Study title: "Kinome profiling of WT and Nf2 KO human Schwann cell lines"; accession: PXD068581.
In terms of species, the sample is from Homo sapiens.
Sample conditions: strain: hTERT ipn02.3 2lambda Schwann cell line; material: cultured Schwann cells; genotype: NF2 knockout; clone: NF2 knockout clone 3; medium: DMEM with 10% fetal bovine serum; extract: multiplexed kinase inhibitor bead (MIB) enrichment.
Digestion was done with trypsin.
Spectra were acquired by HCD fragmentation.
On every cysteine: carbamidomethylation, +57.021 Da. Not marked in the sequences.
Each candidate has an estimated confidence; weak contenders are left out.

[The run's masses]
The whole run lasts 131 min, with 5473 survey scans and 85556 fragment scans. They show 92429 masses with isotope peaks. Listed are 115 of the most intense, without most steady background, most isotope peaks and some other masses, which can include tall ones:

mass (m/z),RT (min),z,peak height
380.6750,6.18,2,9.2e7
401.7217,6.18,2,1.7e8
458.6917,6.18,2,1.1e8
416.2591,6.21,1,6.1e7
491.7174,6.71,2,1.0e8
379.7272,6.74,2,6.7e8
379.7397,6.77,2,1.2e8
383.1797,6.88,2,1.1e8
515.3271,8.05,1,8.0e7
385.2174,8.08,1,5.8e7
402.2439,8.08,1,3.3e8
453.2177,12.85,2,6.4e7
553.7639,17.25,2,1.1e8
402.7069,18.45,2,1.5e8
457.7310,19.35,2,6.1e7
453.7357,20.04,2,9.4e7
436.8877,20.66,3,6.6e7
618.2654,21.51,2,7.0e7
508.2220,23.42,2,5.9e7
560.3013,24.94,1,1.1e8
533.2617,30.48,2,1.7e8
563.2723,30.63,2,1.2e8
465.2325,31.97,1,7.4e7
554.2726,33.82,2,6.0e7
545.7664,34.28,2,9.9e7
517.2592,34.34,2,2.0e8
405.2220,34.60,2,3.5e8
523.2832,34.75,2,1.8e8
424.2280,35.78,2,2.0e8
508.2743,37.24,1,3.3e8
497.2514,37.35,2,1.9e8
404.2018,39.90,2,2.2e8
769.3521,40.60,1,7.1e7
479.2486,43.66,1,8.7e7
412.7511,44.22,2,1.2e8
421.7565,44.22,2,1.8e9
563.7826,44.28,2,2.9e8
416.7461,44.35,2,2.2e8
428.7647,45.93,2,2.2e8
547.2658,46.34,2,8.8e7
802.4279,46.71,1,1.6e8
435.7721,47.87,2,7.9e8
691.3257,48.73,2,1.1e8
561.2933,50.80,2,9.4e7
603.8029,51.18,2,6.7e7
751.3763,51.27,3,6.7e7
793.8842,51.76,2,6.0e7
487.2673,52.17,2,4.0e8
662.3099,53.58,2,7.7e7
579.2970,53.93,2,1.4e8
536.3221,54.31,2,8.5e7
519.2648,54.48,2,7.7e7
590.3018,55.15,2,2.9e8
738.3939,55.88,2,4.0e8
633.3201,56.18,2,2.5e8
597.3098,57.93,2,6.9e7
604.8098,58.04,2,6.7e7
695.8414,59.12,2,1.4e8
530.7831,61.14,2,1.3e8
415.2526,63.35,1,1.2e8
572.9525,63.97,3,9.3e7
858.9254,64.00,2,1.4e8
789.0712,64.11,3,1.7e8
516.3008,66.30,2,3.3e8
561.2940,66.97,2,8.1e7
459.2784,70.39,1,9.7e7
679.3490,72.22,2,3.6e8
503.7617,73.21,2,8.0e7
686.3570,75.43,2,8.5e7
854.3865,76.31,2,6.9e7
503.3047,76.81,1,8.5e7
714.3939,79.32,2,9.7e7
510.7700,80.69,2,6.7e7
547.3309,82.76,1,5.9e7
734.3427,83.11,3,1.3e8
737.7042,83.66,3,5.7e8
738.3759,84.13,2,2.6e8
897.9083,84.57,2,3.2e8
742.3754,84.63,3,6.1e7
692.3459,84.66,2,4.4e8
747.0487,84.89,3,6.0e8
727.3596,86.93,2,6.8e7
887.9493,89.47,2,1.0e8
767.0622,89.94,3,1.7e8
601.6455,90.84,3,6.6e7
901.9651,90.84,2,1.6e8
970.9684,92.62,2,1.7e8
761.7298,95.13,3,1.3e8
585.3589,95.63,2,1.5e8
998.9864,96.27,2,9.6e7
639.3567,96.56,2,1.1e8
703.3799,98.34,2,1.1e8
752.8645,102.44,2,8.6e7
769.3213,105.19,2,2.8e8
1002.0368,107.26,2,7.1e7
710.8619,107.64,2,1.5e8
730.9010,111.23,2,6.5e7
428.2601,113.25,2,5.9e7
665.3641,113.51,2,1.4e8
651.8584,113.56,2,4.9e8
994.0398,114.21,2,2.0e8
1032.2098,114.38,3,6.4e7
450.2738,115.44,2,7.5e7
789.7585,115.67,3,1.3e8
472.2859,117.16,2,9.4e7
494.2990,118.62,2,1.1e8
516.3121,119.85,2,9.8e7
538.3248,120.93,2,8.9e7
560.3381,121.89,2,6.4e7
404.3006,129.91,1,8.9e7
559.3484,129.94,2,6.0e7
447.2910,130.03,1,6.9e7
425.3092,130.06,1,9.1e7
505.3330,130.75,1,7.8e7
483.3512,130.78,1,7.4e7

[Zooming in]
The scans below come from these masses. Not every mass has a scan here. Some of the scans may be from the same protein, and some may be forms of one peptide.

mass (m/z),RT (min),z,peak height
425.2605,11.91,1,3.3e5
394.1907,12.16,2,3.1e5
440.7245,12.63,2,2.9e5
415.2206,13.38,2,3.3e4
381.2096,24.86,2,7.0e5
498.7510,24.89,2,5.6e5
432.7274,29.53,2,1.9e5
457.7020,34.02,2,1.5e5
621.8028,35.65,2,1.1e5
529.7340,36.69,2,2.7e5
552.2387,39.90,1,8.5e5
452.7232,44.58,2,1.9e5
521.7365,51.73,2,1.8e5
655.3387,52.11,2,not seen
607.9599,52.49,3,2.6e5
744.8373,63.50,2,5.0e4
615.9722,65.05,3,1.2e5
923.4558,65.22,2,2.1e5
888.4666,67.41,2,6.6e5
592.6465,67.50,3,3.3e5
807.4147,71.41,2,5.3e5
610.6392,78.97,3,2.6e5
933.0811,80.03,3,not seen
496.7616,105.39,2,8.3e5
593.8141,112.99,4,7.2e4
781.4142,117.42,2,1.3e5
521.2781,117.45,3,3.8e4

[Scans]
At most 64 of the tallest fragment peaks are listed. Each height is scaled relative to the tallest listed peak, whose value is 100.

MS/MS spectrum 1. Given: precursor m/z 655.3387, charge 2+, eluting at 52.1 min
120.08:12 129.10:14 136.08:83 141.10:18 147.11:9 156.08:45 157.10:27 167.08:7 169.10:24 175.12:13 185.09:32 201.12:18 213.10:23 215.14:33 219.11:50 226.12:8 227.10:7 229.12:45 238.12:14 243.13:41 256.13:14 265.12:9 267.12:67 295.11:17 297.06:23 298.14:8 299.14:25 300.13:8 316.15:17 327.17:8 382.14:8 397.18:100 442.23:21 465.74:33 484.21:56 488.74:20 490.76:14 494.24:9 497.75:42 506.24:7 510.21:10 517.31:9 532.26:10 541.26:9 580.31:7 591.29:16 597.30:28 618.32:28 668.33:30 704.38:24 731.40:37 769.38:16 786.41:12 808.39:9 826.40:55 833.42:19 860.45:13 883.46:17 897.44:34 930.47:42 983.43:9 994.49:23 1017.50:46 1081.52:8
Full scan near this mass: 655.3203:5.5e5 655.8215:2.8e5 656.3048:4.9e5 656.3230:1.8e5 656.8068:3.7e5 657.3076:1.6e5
Match: EISPPPTANLDR (80%)
Protein: Focal adhesion kinase 1 (PTK2, Q05397), if the peptide is right
Ion assignments: 175.12 y1, 215.14 a2, 243.13 b2, 442.23 y8++, 490.76 y9++, 769.38 y7-NH3, 786.41 y7, 883.46 y8

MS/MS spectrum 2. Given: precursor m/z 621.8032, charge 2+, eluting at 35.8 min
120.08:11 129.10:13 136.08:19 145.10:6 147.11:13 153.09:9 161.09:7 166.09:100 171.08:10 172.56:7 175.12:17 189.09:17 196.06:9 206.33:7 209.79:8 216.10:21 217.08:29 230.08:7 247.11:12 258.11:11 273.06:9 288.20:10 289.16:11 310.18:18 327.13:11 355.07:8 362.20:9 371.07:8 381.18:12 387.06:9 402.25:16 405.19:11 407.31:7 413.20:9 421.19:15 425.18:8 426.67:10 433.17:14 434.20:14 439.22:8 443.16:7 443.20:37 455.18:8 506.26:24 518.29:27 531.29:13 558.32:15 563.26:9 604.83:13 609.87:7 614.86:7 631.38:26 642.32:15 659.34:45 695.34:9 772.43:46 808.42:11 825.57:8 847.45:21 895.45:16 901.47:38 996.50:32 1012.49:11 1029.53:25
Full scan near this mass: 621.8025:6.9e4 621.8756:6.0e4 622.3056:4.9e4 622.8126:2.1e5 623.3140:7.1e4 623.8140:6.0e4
Match: VM(ox)TSLQQEYK (90%)
Protein: Focal adhesion kinase 1 (PTK2, Q05397)
Ion assignments: 129.10 y1-H2O, 136.08 Imm-Y, 147.11 y1, 247.11 b2, 310.18 y2, 439.22 y3, 563.26 y9-H2O++, 695.34 y5, 808.42 y6, 895.45 y7, 996.50 y8

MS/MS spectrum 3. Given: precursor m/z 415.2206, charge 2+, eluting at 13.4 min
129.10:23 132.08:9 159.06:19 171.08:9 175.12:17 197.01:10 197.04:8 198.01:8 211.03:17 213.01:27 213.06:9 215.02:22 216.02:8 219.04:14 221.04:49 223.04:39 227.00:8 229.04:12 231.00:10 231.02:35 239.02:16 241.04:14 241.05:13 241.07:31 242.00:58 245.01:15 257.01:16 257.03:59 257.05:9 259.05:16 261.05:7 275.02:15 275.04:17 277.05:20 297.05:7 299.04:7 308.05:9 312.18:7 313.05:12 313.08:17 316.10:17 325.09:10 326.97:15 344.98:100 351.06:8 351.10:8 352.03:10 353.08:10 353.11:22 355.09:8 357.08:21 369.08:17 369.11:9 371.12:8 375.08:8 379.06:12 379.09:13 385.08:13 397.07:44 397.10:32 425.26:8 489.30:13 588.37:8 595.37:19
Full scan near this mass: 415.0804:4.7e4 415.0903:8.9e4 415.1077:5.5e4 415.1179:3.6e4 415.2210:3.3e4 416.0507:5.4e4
Match: SM(ox)GLIHR (60%)
Protein: Rho-associated protein kinase 2 (ROCK2, O75116), if the peptide is right
Ion assignments: 171.08 b2-CH4SO, 175.12 y1, 312.18 y2, 425.26 y3, 595.37 y5

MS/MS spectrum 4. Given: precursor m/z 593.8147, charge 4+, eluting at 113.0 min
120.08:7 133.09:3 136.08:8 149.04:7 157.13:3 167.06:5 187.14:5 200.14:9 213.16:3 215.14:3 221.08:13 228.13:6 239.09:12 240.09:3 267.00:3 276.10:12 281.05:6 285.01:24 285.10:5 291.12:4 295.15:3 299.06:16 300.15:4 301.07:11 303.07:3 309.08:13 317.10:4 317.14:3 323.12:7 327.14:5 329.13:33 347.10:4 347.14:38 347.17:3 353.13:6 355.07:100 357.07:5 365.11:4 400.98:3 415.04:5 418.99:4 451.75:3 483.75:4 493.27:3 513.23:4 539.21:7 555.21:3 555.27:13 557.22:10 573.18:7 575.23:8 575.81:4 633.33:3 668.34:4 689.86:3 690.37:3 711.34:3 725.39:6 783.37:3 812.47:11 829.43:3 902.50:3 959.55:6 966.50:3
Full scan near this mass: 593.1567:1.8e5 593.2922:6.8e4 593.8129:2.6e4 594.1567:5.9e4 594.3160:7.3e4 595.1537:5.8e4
Match: FYTAEVVLALDAIHSM(ox)GLIHR (90%)
Protein: Rho-associated protein kinase 2 (ROCK2, O75116)
Ion assignments: 120.08 Imm-F, 136.08 Imm-Y, 295.15 y2-NH3, 451.75 y8-CH4SO++, 483.75 y8++, 575.81 y10++, 633.33 y11++, 689.86 y12++, 690.37 y12++ 13C, 711.34 b6, 725.39 y13++, 829.43 y7, 902.50 y8-CH4SO, 966.50 y8

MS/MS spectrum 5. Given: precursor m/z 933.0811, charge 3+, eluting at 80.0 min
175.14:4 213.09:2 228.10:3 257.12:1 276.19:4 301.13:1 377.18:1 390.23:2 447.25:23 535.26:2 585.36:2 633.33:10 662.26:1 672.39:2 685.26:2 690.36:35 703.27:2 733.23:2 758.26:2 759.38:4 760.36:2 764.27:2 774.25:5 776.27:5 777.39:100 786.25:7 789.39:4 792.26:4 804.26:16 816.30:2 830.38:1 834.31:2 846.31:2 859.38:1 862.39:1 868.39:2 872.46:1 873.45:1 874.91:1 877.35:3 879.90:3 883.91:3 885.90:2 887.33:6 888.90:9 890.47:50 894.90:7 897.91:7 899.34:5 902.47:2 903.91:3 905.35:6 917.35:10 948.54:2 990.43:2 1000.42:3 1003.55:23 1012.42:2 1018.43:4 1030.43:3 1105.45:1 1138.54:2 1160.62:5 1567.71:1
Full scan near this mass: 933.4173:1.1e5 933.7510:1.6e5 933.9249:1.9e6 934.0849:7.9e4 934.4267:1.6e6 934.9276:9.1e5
Match: M(ox)DETGM(ox)VHCDTAVGTPDYISPEVLK (60%)
Protein: Rho-associated protein kinase 2 (ROCK2, O75116), if the peptide is right
Ion assignments: 585.36 y5, 672.39 y6, 948.54 y8, 1160.62 y10

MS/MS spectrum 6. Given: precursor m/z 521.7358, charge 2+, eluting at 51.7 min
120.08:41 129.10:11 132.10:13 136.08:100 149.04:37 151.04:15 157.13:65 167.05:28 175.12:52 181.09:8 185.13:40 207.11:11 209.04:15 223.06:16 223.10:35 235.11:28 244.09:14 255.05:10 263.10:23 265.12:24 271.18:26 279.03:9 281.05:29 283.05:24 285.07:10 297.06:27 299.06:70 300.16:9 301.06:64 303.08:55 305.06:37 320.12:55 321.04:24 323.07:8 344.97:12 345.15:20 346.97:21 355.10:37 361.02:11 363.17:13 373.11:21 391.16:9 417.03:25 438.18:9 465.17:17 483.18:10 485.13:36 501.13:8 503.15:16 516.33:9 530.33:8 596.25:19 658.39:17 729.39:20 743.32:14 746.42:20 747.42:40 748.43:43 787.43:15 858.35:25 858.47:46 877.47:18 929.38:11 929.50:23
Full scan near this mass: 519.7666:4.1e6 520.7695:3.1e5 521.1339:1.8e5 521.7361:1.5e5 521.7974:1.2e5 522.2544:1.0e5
Match: LADFGTCMK (99%)
Protein: Rho-associated protein kinase 2 (ROCK2, O75116) (or a close relative)
Ion assignments: 120.08 Imm-F, 129.10 y1-H2O, 157.13 a2, 185.13 b2, 300.16 b3, 438.18 y3, 596.25 y5, 743.32 y6, 858.35 y7, 929.38 y8
Likely interfering peptide: LAAEQELIR [z=2] - 175.12 y1, 530.33 y4, 658.39 y5, 787.43 y6, 858.47 y7, 929.50 y8

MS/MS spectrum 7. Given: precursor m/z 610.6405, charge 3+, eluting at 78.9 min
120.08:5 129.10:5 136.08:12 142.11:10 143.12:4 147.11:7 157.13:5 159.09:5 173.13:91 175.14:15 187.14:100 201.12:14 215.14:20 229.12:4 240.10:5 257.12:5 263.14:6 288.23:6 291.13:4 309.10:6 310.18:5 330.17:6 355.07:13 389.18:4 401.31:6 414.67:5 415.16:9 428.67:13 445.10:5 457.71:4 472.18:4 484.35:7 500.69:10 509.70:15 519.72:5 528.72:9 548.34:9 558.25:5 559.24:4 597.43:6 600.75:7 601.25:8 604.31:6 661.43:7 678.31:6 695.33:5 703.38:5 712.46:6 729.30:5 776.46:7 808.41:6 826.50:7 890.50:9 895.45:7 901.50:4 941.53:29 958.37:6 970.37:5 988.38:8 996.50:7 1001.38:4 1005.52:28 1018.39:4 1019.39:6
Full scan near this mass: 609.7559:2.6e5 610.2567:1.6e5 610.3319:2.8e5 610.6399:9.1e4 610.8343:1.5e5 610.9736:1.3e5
Compared with scan 2, the neutral mass is about 587.31 Da heavier. Shared peaks include scan 2's y1, y2, y5, y6, y7 and y8.
Match: LAQQYVMTSLQQEYK (90%)
Protein: Focal adhesion kinase 1 (PTK2, Q05397)
Ion assignments: 129.10 y1-H2O, 136.08 Imm-Y, 147.11 y1, 157.13 a2, 310.18 y2, 604.31 b5, 678.31 y5-NH3, 695.33 y5, 703.38 b6, 808.41 y6, 895.45 y7, 996.50 y8

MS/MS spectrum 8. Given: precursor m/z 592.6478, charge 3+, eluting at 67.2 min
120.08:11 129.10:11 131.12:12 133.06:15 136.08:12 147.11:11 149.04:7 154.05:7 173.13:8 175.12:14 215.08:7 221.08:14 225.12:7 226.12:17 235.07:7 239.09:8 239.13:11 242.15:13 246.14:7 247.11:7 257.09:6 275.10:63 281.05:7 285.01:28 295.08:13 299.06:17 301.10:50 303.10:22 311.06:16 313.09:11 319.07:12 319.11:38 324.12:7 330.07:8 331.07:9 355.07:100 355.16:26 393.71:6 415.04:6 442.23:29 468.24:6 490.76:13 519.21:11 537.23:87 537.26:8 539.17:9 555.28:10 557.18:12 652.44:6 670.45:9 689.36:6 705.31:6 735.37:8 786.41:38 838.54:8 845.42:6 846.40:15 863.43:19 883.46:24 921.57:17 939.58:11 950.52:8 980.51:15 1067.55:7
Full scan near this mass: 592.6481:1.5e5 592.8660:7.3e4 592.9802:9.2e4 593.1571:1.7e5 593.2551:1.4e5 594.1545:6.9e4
Match: LQPQEISPPPTANLDR (90%)
Protein: Focal adhesion kinase 1 (PTK2, Q05397)
Ion assignments: 175.12 y1, 225.12 b2-NH3, 242.15 b2, 393.71 y7++, 442.23 y8++, 490.76 y9++, 689.36 y6, 786.41 y7, 883.46 y8, 980.51 y9, 1067.55 y10

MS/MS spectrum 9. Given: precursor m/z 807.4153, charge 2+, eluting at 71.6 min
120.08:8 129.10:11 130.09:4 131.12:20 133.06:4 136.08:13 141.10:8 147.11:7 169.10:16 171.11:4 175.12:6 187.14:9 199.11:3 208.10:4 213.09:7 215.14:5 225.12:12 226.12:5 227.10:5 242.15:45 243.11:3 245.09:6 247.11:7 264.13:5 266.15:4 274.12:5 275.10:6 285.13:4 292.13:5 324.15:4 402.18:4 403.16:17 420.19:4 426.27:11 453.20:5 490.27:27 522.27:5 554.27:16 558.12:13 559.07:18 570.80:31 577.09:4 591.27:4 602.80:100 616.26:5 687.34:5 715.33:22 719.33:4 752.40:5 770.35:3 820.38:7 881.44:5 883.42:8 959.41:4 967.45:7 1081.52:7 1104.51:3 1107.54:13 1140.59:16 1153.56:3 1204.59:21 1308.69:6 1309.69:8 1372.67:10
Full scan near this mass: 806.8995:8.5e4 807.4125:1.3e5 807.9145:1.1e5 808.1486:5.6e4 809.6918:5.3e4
Match: IQPAPPEEYVPM(ox)VK (99%)
Protein: Focal adhesion kinase 1 (PTK2, Q05397)
Ion assignments: 129.10 y1-H2O, 130.09 y1-NH3, 136.08 Imm-Y, 141.10 internal PA-CO, 147.11 y1, 169.10 internal PA, 199.11 internal PE-CO, 225.12 b2-NH3, 226.12 internal QP, 227.10 internal PE, 242.15 b2, 245.09 internal PM(ox), 266.15 internal PAP, 324.15 internal PPE, 426.27 y4-CH4SO, 453.20 internal PPEE, 490.27 y4, 522.27 y9-CH4SO++, 554.27 y9++, 570.80 y10-CH4SO++, 602.80 y10++, 616.26 internal PPEEY, 715.33 internal PPEEYV, 752.40 y6, 881.44 y7, 1107.54 y9, 1140.59 y10-CH4SO, 1204.59 y10, 1308.69 y12-CH4SO, 1309.69 y12-CH4SO 13C, 1372.67 y12
Likely interfering peptide: QYQLLFTQGSGENK [z=2] - 292.13 b2, 420.19 b3, 591.27 y6, 719.33 y7, 820.38 y8, 967.45 y9

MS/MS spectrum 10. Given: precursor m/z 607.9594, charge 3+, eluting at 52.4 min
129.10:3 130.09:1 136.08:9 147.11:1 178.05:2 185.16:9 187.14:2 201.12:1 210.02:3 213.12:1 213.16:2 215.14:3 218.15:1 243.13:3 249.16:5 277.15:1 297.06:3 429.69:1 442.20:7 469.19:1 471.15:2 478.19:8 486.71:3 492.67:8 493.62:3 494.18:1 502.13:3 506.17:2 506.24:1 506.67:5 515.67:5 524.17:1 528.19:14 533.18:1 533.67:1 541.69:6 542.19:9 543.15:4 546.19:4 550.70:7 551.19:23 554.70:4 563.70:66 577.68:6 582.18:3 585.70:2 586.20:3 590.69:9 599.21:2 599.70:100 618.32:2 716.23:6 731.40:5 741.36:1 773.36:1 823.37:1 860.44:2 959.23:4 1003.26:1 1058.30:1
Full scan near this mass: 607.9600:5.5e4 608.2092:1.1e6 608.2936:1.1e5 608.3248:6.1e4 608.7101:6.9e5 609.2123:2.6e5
Match: LYTLEEHLSNEM(ox)QAK (90%)
Protein: Rho-associated protein kinase 2 (ROCK2, O75116)
Ion assignments: 129.10 y1-H2O, 130.09 y1-NH3, 136.08 Imm-Y, 147.11 y1, 201.12 y2-NH3, 218.15 y2, 249.16 a2, 277.15 b2, 741.36 y13-CH4SO++, 773.36 y13++, 823.37 y7

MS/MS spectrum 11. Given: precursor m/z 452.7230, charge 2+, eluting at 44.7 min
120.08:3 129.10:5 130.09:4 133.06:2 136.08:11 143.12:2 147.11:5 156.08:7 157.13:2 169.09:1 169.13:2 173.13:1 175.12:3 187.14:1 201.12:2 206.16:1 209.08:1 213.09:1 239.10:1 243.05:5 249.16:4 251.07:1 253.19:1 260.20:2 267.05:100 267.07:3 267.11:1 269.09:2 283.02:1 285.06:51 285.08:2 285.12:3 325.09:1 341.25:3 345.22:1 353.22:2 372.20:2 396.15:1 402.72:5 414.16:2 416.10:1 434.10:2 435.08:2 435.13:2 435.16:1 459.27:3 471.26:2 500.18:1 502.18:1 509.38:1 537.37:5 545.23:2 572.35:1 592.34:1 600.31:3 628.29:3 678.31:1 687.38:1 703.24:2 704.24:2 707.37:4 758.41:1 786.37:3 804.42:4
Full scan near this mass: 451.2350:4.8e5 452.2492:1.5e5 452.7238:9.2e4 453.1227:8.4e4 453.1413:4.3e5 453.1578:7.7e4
Match: LYTLEEH (45%)
Protein: Rho-associated protein kinase 2 (ROCK2, O75116) (or a close relative), if the peptide is right
Ion assignments: 136.08 Imm-Y, 156.08 y1, 249.16 a2, 267.11 y2-H2O, 285.12 y2, 396.15 y3-H2O, 414.16 y3, 628.29 y5

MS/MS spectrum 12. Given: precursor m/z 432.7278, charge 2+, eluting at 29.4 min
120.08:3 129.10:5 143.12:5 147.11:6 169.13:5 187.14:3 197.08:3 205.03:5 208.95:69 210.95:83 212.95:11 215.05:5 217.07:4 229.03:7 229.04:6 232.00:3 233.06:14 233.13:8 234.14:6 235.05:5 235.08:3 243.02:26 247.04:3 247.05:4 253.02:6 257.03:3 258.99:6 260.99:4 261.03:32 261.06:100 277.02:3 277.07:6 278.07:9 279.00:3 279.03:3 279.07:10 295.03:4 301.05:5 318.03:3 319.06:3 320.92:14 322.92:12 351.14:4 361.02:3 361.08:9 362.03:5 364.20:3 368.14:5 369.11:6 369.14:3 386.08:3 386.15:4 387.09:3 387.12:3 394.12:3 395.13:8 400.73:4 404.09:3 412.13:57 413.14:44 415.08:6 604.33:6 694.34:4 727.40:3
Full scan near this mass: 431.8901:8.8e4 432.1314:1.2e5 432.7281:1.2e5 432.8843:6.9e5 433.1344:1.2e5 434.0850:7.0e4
Match: AVIEMSSK (90%)
Protein: Focal adhesion kinase 1 (PTK2, Q05397)
Ion assignments: 129.10 y1-H2O, 143.12 a2, 147.11 y1, 234.14 y2, 694.34 y6

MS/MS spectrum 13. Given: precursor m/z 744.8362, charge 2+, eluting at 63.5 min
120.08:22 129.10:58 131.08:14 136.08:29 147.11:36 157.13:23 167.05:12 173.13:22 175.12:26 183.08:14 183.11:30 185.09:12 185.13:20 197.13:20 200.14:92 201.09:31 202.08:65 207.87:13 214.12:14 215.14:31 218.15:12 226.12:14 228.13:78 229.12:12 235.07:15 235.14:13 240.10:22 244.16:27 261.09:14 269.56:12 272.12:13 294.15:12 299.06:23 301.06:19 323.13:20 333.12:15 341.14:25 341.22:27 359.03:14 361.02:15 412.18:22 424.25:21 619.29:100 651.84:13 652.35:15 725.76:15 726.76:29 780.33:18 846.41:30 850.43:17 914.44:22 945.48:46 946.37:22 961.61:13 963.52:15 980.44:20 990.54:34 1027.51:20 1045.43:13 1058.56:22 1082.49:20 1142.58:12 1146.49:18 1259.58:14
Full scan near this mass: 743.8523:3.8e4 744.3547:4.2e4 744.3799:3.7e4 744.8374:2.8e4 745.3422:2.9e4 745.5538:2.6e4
Match: SNMEIDM(ox)TYQLK (90%)
Protein: Rho-associated protein kinase 2 (ROCK2, O75116)
Ion assignments: 129.10 y1-H2O, 136.08 Imm-Y, 147.11 y1, 202.08 b2, 333.12 b3, 850.43 y7-CH4SO, 963.52 y8-CH4SO, 1027.51 y8

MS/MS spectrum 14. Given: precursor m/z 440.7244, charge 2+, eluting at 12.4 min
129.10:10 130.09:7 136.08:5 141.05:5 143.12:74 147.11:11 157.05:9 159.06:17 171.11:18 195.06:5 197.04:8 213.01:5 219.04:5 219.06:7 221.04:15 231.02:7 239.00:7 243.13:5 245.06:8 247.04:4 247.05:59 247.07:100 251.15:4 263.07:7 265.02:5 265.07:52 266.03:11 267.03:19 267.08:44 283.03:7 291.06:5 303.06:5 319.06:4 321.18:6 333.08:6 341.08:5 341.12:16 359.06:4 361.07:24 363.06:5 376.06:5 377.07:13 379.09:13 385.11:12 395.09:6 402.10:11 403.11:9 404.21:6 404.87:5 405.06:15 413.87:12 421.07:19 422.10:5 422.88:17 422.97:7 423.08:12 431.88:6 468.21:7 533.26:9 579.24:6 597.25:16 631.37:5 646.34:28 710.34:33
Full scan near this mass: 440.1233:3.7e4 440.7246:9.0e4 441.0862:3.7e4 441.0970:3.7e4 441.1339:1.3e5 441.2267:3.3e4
Match: AVIEM(ox)SSK (99%)
Protein: Focal adhesion kinase 1 (PTK2, Q05397)
Ion assignments: 129.10 y1-H2O, 130.09 y1-NH3, 143.12 a2, 147.11 y1, 171.11 b2, 321.18 y3, 404.21 y4-CH4SO, 468.21 y4, 533.26 y5-CH4SO, 579.24 y5-H2O, 597.25 y5, 646.34 y6-CH4SO, 710.34 y6

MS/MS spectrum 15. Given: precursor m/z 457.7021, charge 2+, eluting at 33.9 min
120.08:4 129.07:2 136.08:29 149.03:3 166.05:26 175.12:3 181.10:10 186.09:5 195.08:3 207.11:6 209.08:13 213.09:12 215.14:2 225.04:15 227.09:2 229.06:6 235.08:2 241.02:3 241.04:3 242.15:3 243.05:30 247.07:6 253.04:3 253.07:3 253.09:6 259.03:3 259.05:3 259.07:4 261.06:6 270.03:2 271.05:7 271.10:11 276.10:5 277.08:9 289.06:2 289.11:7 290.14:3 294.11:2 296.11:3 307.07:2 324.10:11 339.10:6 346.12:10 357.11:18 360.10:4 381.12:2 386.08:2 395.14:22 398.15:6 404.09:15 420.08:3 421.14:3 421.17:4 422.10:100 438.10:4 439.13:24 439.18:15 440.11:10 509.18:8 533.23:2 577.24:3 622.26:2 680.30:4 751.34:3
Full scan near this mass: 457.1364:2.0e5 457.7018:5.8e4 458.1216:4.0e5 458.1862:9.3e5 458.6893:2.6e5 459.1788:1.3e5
Match: YAFQDDR (80%)
Protein: Rho-associated protein kinase 2 (ROCK2, O75116) (or a close relative), if the peptide is right
Ion assignments: 120.08 Imm-F, 136.08 Imm-Y, 175.12 y1, 207.11 a2, 290.14 y2, 533.23 y4, 680.30 y5, 751.34 y6

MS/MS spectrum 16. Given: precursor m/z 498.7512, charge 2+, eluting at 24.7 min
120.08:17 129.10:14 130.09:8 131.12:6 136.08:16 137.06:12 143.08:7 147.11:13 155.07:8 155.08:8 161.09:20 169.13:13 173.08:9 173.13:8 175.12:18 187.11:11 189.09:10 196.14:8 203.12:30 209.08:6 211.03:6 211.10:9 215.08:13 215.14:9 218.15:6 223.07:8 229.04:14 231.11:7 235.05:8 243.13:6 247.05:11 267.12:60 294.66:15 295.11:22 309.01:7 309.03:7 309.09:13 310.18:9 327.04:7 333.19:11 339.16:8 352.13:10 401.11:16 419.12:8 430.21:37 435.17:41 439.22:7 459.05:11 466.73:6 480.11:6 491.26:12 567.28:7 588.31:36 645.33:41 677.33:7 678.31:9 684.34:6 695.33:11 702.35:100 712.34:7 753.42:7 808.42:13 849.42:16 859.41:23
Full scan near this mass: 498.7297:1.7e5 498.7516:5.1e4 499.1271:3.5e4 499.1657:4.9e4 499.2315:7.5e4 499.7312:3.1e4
Against scan 7, the neutral mass is about 833.41 Da lighter. Recurring here: scan 7's y1, y2, y5 and y6.
Match: TSLQQEYK (90%)
Protein: Focal adhesion kinase 1 (PTK2, Q05397)
Ion assignments: 129.10 y1-H2O, 130.09 y1-NH3, 136.08 Imm-Y, 147.11 y1, 161.09 a2, 189.09 b2, 310.18 y2, 339.16 y5-H2O++, 439.22 y3, 567.28 y4, 677.33 y5-H2O, 678.31 y5-NH3, 695.33 y5, 808.42 y6

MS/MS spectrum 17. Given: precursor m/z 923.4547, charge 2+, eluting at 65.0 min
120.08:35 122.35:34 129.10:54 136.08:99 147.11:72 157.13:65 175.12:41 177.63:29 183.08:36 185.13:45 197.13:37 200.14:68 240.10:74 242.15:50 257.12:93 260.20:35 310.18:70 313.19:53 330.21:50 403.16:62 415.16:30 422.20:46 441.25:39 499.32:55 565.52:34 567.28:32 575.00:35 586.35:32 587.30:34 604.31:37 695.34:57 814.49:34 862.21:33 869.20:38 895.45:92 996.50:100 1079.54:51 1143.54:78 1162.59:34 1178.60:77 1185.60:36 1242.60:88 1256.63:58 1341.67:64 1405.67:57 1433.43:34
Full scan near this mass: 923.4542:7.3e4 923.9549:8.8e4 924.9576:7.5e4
Against scan 7, this peptide measures about 16.00 Da heavier. Recurring here: scan 7's b5, y1, y2, y5, y7 and y8.
Match: LAQQYVM(ox)TSLQQEYK (99%)
Protein: Focal adhesion kinase 1 (PTK2, Q05397)
Ion assignments: 129.10 y1-H2O, 136.08 Imm-Y, 147.11 y1, 157.13 a2, 185.13 b2, 242.15 internal LQ, 257.12 internal QQ, 310.18 y2, 313.19 b3, 441.25 b4, 567.28 y4, 604.31 b5, 695.34 y5, 895.45 y7, 996.50 y8, 1079.54 y9-CH4SO, 1143.54 y9, 1178.60 y10-CH4SO, 1242.60 y10, 1341.67 y11-CH4SO, 1405.67 y11

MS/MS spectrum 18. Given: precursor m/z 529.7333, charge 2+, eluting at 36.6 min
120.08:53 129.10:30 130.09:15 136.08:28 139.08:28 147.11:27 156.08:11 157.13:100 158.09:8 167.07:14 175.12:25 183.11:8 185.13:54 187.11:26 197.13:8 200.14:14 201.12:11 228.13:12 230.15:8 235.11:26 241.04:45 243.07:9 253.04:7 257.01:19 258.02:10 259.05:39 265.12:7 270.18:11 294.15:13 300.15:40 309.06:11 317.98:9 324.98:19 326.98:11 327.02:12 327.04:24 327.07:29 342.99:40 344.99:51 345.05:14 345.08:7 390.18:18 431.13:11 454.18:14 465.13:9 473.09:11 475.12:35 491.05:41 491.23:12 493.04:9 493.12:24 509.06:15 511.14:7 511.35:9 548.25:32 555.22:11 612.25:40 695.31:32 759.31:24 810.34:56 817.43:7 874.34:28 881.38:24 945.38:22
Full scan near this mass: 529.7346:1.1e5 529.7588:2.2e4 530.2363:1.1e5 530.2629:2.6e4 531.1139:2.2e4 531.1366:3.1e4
Against scan 6, the neutral mass is about 15.99 Da heavier. The peaks in common include that scan's b2 and b3. Moved by the same mass: scan 6's y3 to 454.18, y5 to 612.25, y6 to 759.31, y7 to 874.34, y8 to 945.38.
Match: LADFGTCM(ox)K (99%)
Protein: Rho-associated protein kinase 2 (ROCK2, O75116) (or a close relative)
Ion assignments: 120.08 Imm-F, 129.10 y1-H2O, 130.09 y1-NH3, 147.11 y1, 157.13 a2, 185.13 b2, 230.15 y2-CH4SO, 294.15 y2, 300.15 b3, 390.18 y3-CH4SO, 454.18 y3, 491.23 y4-CH4SO, 548.25 y5-CH4SO, 555.22 y4, 612.25 y5, 695.31 y6-CH4SO, 759.31 y6, 810.34 y7-CH4SO, 874.34 y7, 881.38 y8-CH4SO, 945.38 y8

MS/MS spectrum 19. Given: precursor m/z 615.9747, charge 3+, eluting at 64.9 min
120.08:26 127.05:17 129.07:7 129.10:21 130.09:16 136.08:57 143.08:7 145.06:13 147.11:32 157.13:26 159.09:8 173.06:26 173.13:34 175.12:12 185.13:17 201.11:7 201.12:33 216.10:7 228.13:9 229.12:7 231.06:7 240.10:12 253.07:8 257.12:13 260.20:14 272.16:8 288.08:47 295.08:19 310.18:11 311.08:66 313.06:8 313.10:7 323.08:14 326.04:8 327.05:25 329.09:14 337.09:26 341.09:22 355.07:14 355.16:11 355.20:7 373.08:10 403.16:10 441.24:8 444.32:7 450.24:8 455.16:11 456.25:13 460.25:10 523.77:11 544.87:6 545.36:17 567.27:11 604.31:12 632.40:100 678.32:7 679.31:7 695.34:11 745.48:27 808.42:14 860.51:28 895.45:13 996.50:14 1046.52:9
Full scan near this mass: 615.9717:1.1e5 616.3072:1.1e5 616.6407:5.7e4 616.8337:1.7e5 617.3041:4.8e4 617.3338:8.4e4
Same neutral mass as scan 17, in a different charge state and at about the same time. Shared peaks include scan 17's b4, b5, y1, y2, y4, y5, y7 and y8.
Match: LAQQYVM(ox)TSLQQEYK (99%)
Protein: Focal adhesion kinase 1 (PTK2, Q05397)
Ion assignments: 129.10 y1-H2O, 130.09 y1-NH3, 136.08 Imm-Y, 147.11 y1, 157.13 a2, 185.13 b2, 310.18 y2, 441.24 b4, 567.27 y4, 604.31 b5, 695.34 y5, 808.42 y6, 895.45 y7, 996.50 y8

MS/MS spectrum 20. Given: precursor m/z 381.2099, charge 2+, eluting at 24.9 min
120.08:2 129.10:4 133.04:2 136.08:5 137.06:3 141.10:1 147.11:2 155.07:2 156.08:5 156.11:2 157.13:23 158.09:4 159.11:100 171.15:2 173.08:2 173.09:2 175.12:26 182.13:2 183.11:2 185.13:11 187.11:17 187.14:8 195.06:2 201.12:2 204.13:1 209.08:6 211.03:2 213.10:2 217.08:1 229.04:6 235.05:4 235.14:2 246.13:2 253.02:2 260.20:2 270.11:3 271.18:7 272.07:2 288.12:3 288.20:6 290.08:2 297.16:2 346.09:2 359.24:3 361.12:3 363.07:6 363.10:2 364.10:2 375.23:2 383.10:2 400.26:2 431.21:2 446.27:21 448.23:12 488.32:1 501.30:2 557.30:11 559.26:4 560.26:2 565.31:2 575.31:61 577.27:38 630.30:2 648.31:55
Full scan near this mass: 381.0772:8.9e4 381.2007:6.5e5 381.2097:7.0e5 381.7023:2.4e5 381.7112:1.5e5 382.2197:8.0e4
Match: SVESALR (98%)
Protein: Rho-associated protein kinase 2 (ROCK2, O75116)
Ion assignments: 157.13 internal AL-CO, 158.09 y1-NH3, 159.11 a2, 175.12 y1, 185.13 internal AL, 187.11 b2, 217.08 internal ES, 270.11 internal ESA-H2O, 271.18 y2-NH3, 288.12 internal ESA, 288.20 y2, 359.24 y3, 446.27 y4, 557.30 y5-H2O, 575.31 y5

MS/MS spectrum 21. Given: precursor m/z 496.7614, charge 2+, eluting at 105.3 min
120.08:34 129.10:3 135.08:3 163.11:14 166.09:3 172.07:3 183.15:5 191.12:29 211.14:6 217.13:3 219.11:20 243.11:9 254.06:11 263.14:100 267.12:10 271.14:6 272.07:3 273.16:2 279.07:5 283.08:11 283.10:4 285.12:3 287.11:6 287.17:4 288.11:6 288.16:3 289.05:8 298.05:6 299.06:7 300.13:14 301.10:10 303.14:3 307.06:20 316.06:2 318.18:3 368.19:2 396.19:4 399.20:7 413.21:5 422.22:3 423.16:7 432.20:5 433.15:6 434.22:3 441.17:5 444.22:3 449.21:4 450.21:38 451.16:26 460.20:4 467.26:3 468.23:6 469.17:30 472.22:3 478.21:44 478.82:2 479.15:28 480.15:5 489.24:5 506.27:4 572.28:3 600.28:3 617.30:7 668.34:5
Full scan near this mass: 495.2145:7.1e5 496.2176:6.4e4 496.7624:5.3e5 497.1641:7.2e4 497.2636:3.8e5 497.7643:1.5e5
Match: AFVGNQLPF (99%)
Protein: Rho-associated protein kinase 2 (ROCK2, O75116) (or a close relative)
Ion assignments: 120.08 Imm-F, 166.09 y1, 191.12 a2, 219.11 b2, 263.14 y2, 271.14 internal VGN, 300.13 internal GNQ, 318.18 b3, 399.20 internal VGNQ, 413.21 internal GNQL, 472.22 b5-NH3, 489.24 b5, 600.28 b6-NH3, 617.30 b6

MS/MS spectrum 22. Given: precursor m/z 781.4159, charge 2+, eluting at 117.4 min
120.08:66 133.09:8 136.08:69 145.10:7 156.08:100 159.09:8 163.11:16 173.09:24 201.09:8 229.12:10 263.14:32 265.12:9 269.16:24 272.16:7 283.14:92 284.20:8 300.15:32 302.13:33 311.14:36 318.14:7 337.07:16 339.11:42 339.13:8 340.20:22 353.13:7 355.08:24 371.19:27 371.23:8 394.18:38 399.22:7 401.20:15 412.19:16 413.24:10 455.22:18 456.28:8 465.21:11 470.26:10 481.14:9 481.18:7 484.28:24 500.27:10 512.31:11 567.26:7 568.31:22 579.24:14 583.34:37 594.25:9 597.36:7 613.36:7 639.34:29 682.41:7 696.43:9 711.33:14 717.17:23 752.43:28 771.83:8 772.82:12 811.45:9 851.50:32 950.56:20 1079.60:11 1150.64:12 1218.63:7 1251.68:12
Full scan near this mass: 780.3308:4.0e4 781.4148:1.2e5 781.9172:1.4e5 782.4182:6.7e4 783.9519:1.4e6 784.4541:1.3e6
Match: FYTAEVVLALDAIH (99%)
Protein: Rho-associated protein kinase 2 (ROCK2, O75116) (or a close relative)
Ion assignments: 120.08 Imm-F, 136.08 Imm-Y, 145.10 internal TA-CO, 156.08 y1, 173.09 internal TA, 201.09 internal AE, 229.12 internal EV, 265.12 internal YT, 269.16 y2, 283.14 a2, 284.20 internal VLA, 300.15 internal AEV, 302.13 internal TAE, 311.14 b2, 340.20 y3, 371.19 internal ALDA, 394.18 b3-H2O, 399.22 internal AEVV, 401.20 internal TAEV, 412.19 b3, 413.24 internal LALD, 455.22 y4, 465.21 b4-H2O, 568.31 y5, 594.25 b5-H2O, 639.34 y6, 711.33 b6, 752.43 y7, 851.50 y8, 950.56 y9, 1079.60 y10, 1150.64 y11, 1251.68 y12

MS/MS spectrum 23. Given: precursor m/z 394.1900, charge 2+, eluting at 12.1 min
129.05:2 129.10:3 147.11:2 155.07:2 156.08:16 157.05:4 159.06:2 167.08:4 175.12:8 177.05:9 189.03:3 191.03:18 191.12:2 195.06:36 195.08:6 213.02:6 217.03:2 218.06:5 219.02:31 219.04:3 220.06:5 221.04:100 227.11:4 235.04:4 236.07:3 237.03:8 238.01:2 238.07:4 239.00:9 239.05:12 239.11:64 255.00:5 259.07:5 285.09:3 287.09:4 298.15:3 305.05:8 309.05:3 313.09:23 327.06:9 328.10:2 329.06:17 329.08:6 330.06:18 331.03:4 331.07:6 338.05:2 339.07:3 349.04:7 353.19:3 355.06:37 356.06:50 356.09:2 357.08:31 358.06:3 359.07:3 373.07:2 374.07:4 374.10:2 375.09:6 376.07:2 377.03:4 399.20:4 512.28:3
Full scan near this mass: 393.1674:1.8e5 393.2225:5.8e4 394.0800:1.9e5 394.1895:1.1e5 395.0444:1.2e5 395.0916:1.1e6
Match: QM(ox)LTAAH (75%)
Protein: Focal adhesion kinase 1 (PTK2, Q05397), if the peptide is right
Ion assignments: 156.08 y1, 227.11 y2, 259.07 b2-NH3, 298.15 y3, 399.20 y4, 512.28 y5

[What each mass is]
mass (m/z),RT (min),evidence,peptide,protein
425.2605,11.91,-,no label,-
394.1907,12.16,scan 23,QM(ox)LTAAH (uncertain),"PTK2, if the peptide is right"
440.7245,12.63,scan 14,AVIEM(ox)SSK,PTK2
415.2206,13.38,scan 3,SM(ox)GLIHR (uncertain),"ROCK2, if the peptide is right"
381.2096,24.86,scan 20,SVESALR,ROCK2
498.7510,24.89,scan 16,TSLQQEYK,PTK2
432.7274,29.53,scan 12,AVIEMSSK,PTK2
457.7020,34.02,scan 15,YAFQDDR (uncertain),"ROCK2 (or a close relative), if the peptide is right"
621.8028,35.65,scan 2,VM(ox)TSLQQEYK,PTK2
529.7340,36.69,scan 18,LADFGTCM(ox)K,ROCK2 (or a close relative)
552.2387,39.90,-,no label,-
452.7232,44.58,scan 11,LYTLEEH (only a guess),"ROCK2 (or a close relative), if the peptide is right"
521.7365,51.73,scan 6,LADFGTCMK,ROCK2 (or a close relative)
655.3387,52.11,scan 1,EISPPPTANLDR (uncertain),"PTK2, if the peptide is right"
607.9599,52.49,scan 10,LYTLEEHLSNEM(ox)QAK,ROCK2
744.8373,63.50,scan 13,SNMEIDM(ox)TYQLK,ROCK2
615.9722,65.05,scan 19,LAQQYVM(ox)TSLQQEYK,PTK2
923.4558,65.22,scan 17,LAQQYVM(ox)TSLQQEYK,PTK2
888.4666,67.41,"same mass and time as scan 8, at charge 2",LQPQEISPPPTANLDR,PTK2
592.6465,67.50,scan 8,LQPQEISPPPTANLDR,PTK2
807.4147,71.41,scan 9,IQPAPPEEYVPM(ox)VK,PTK2
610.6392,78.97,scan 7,LAQQYVMTSLQQEYK,PTK2
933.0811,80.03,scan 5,M(ox)DETGM(ox)VHCDTAVGTPDYISPEVLK (uncertain),"ROCK2, if the peptide is right"
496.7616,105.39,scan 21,AFVGNQLPF,ROCK2 (or a close relative)
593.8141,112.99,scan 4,FYTAEVVLALDAIHSM(ox)GLIHR,ROCK2
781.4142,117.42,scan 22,FYTAEVVLALDAIH,ROCK2 (or a close relative)
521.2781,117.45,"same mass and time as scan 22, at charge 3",FYTAEVVLALDAIH,ROCK2 (or a close relative)

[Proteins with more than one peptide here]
- Scans 2, 7, 8, 9, 12, 14, 16, 17 and 19: 6 peptides of Focal adhesion kinase 1 (PTK2, Q05397). These scans cover residues 904-919, 934-955 and 1003-1017 of its 1052 residues. Scans 1 and 23 may belong here too.
- Scans 4, 6, 10, 13, 18, 20, 21 and 22: 7 peptides of Rho-associated protein kinase 2 (ROCK2, O75116). These scans cover residues 193-213, 230-238, 402-410, 449-463, 493-499 and 684-695 of its 1388 residues. 3 of the peptides could also come from a close relative. Scans 3, 5, 11 and 15 may belong here too.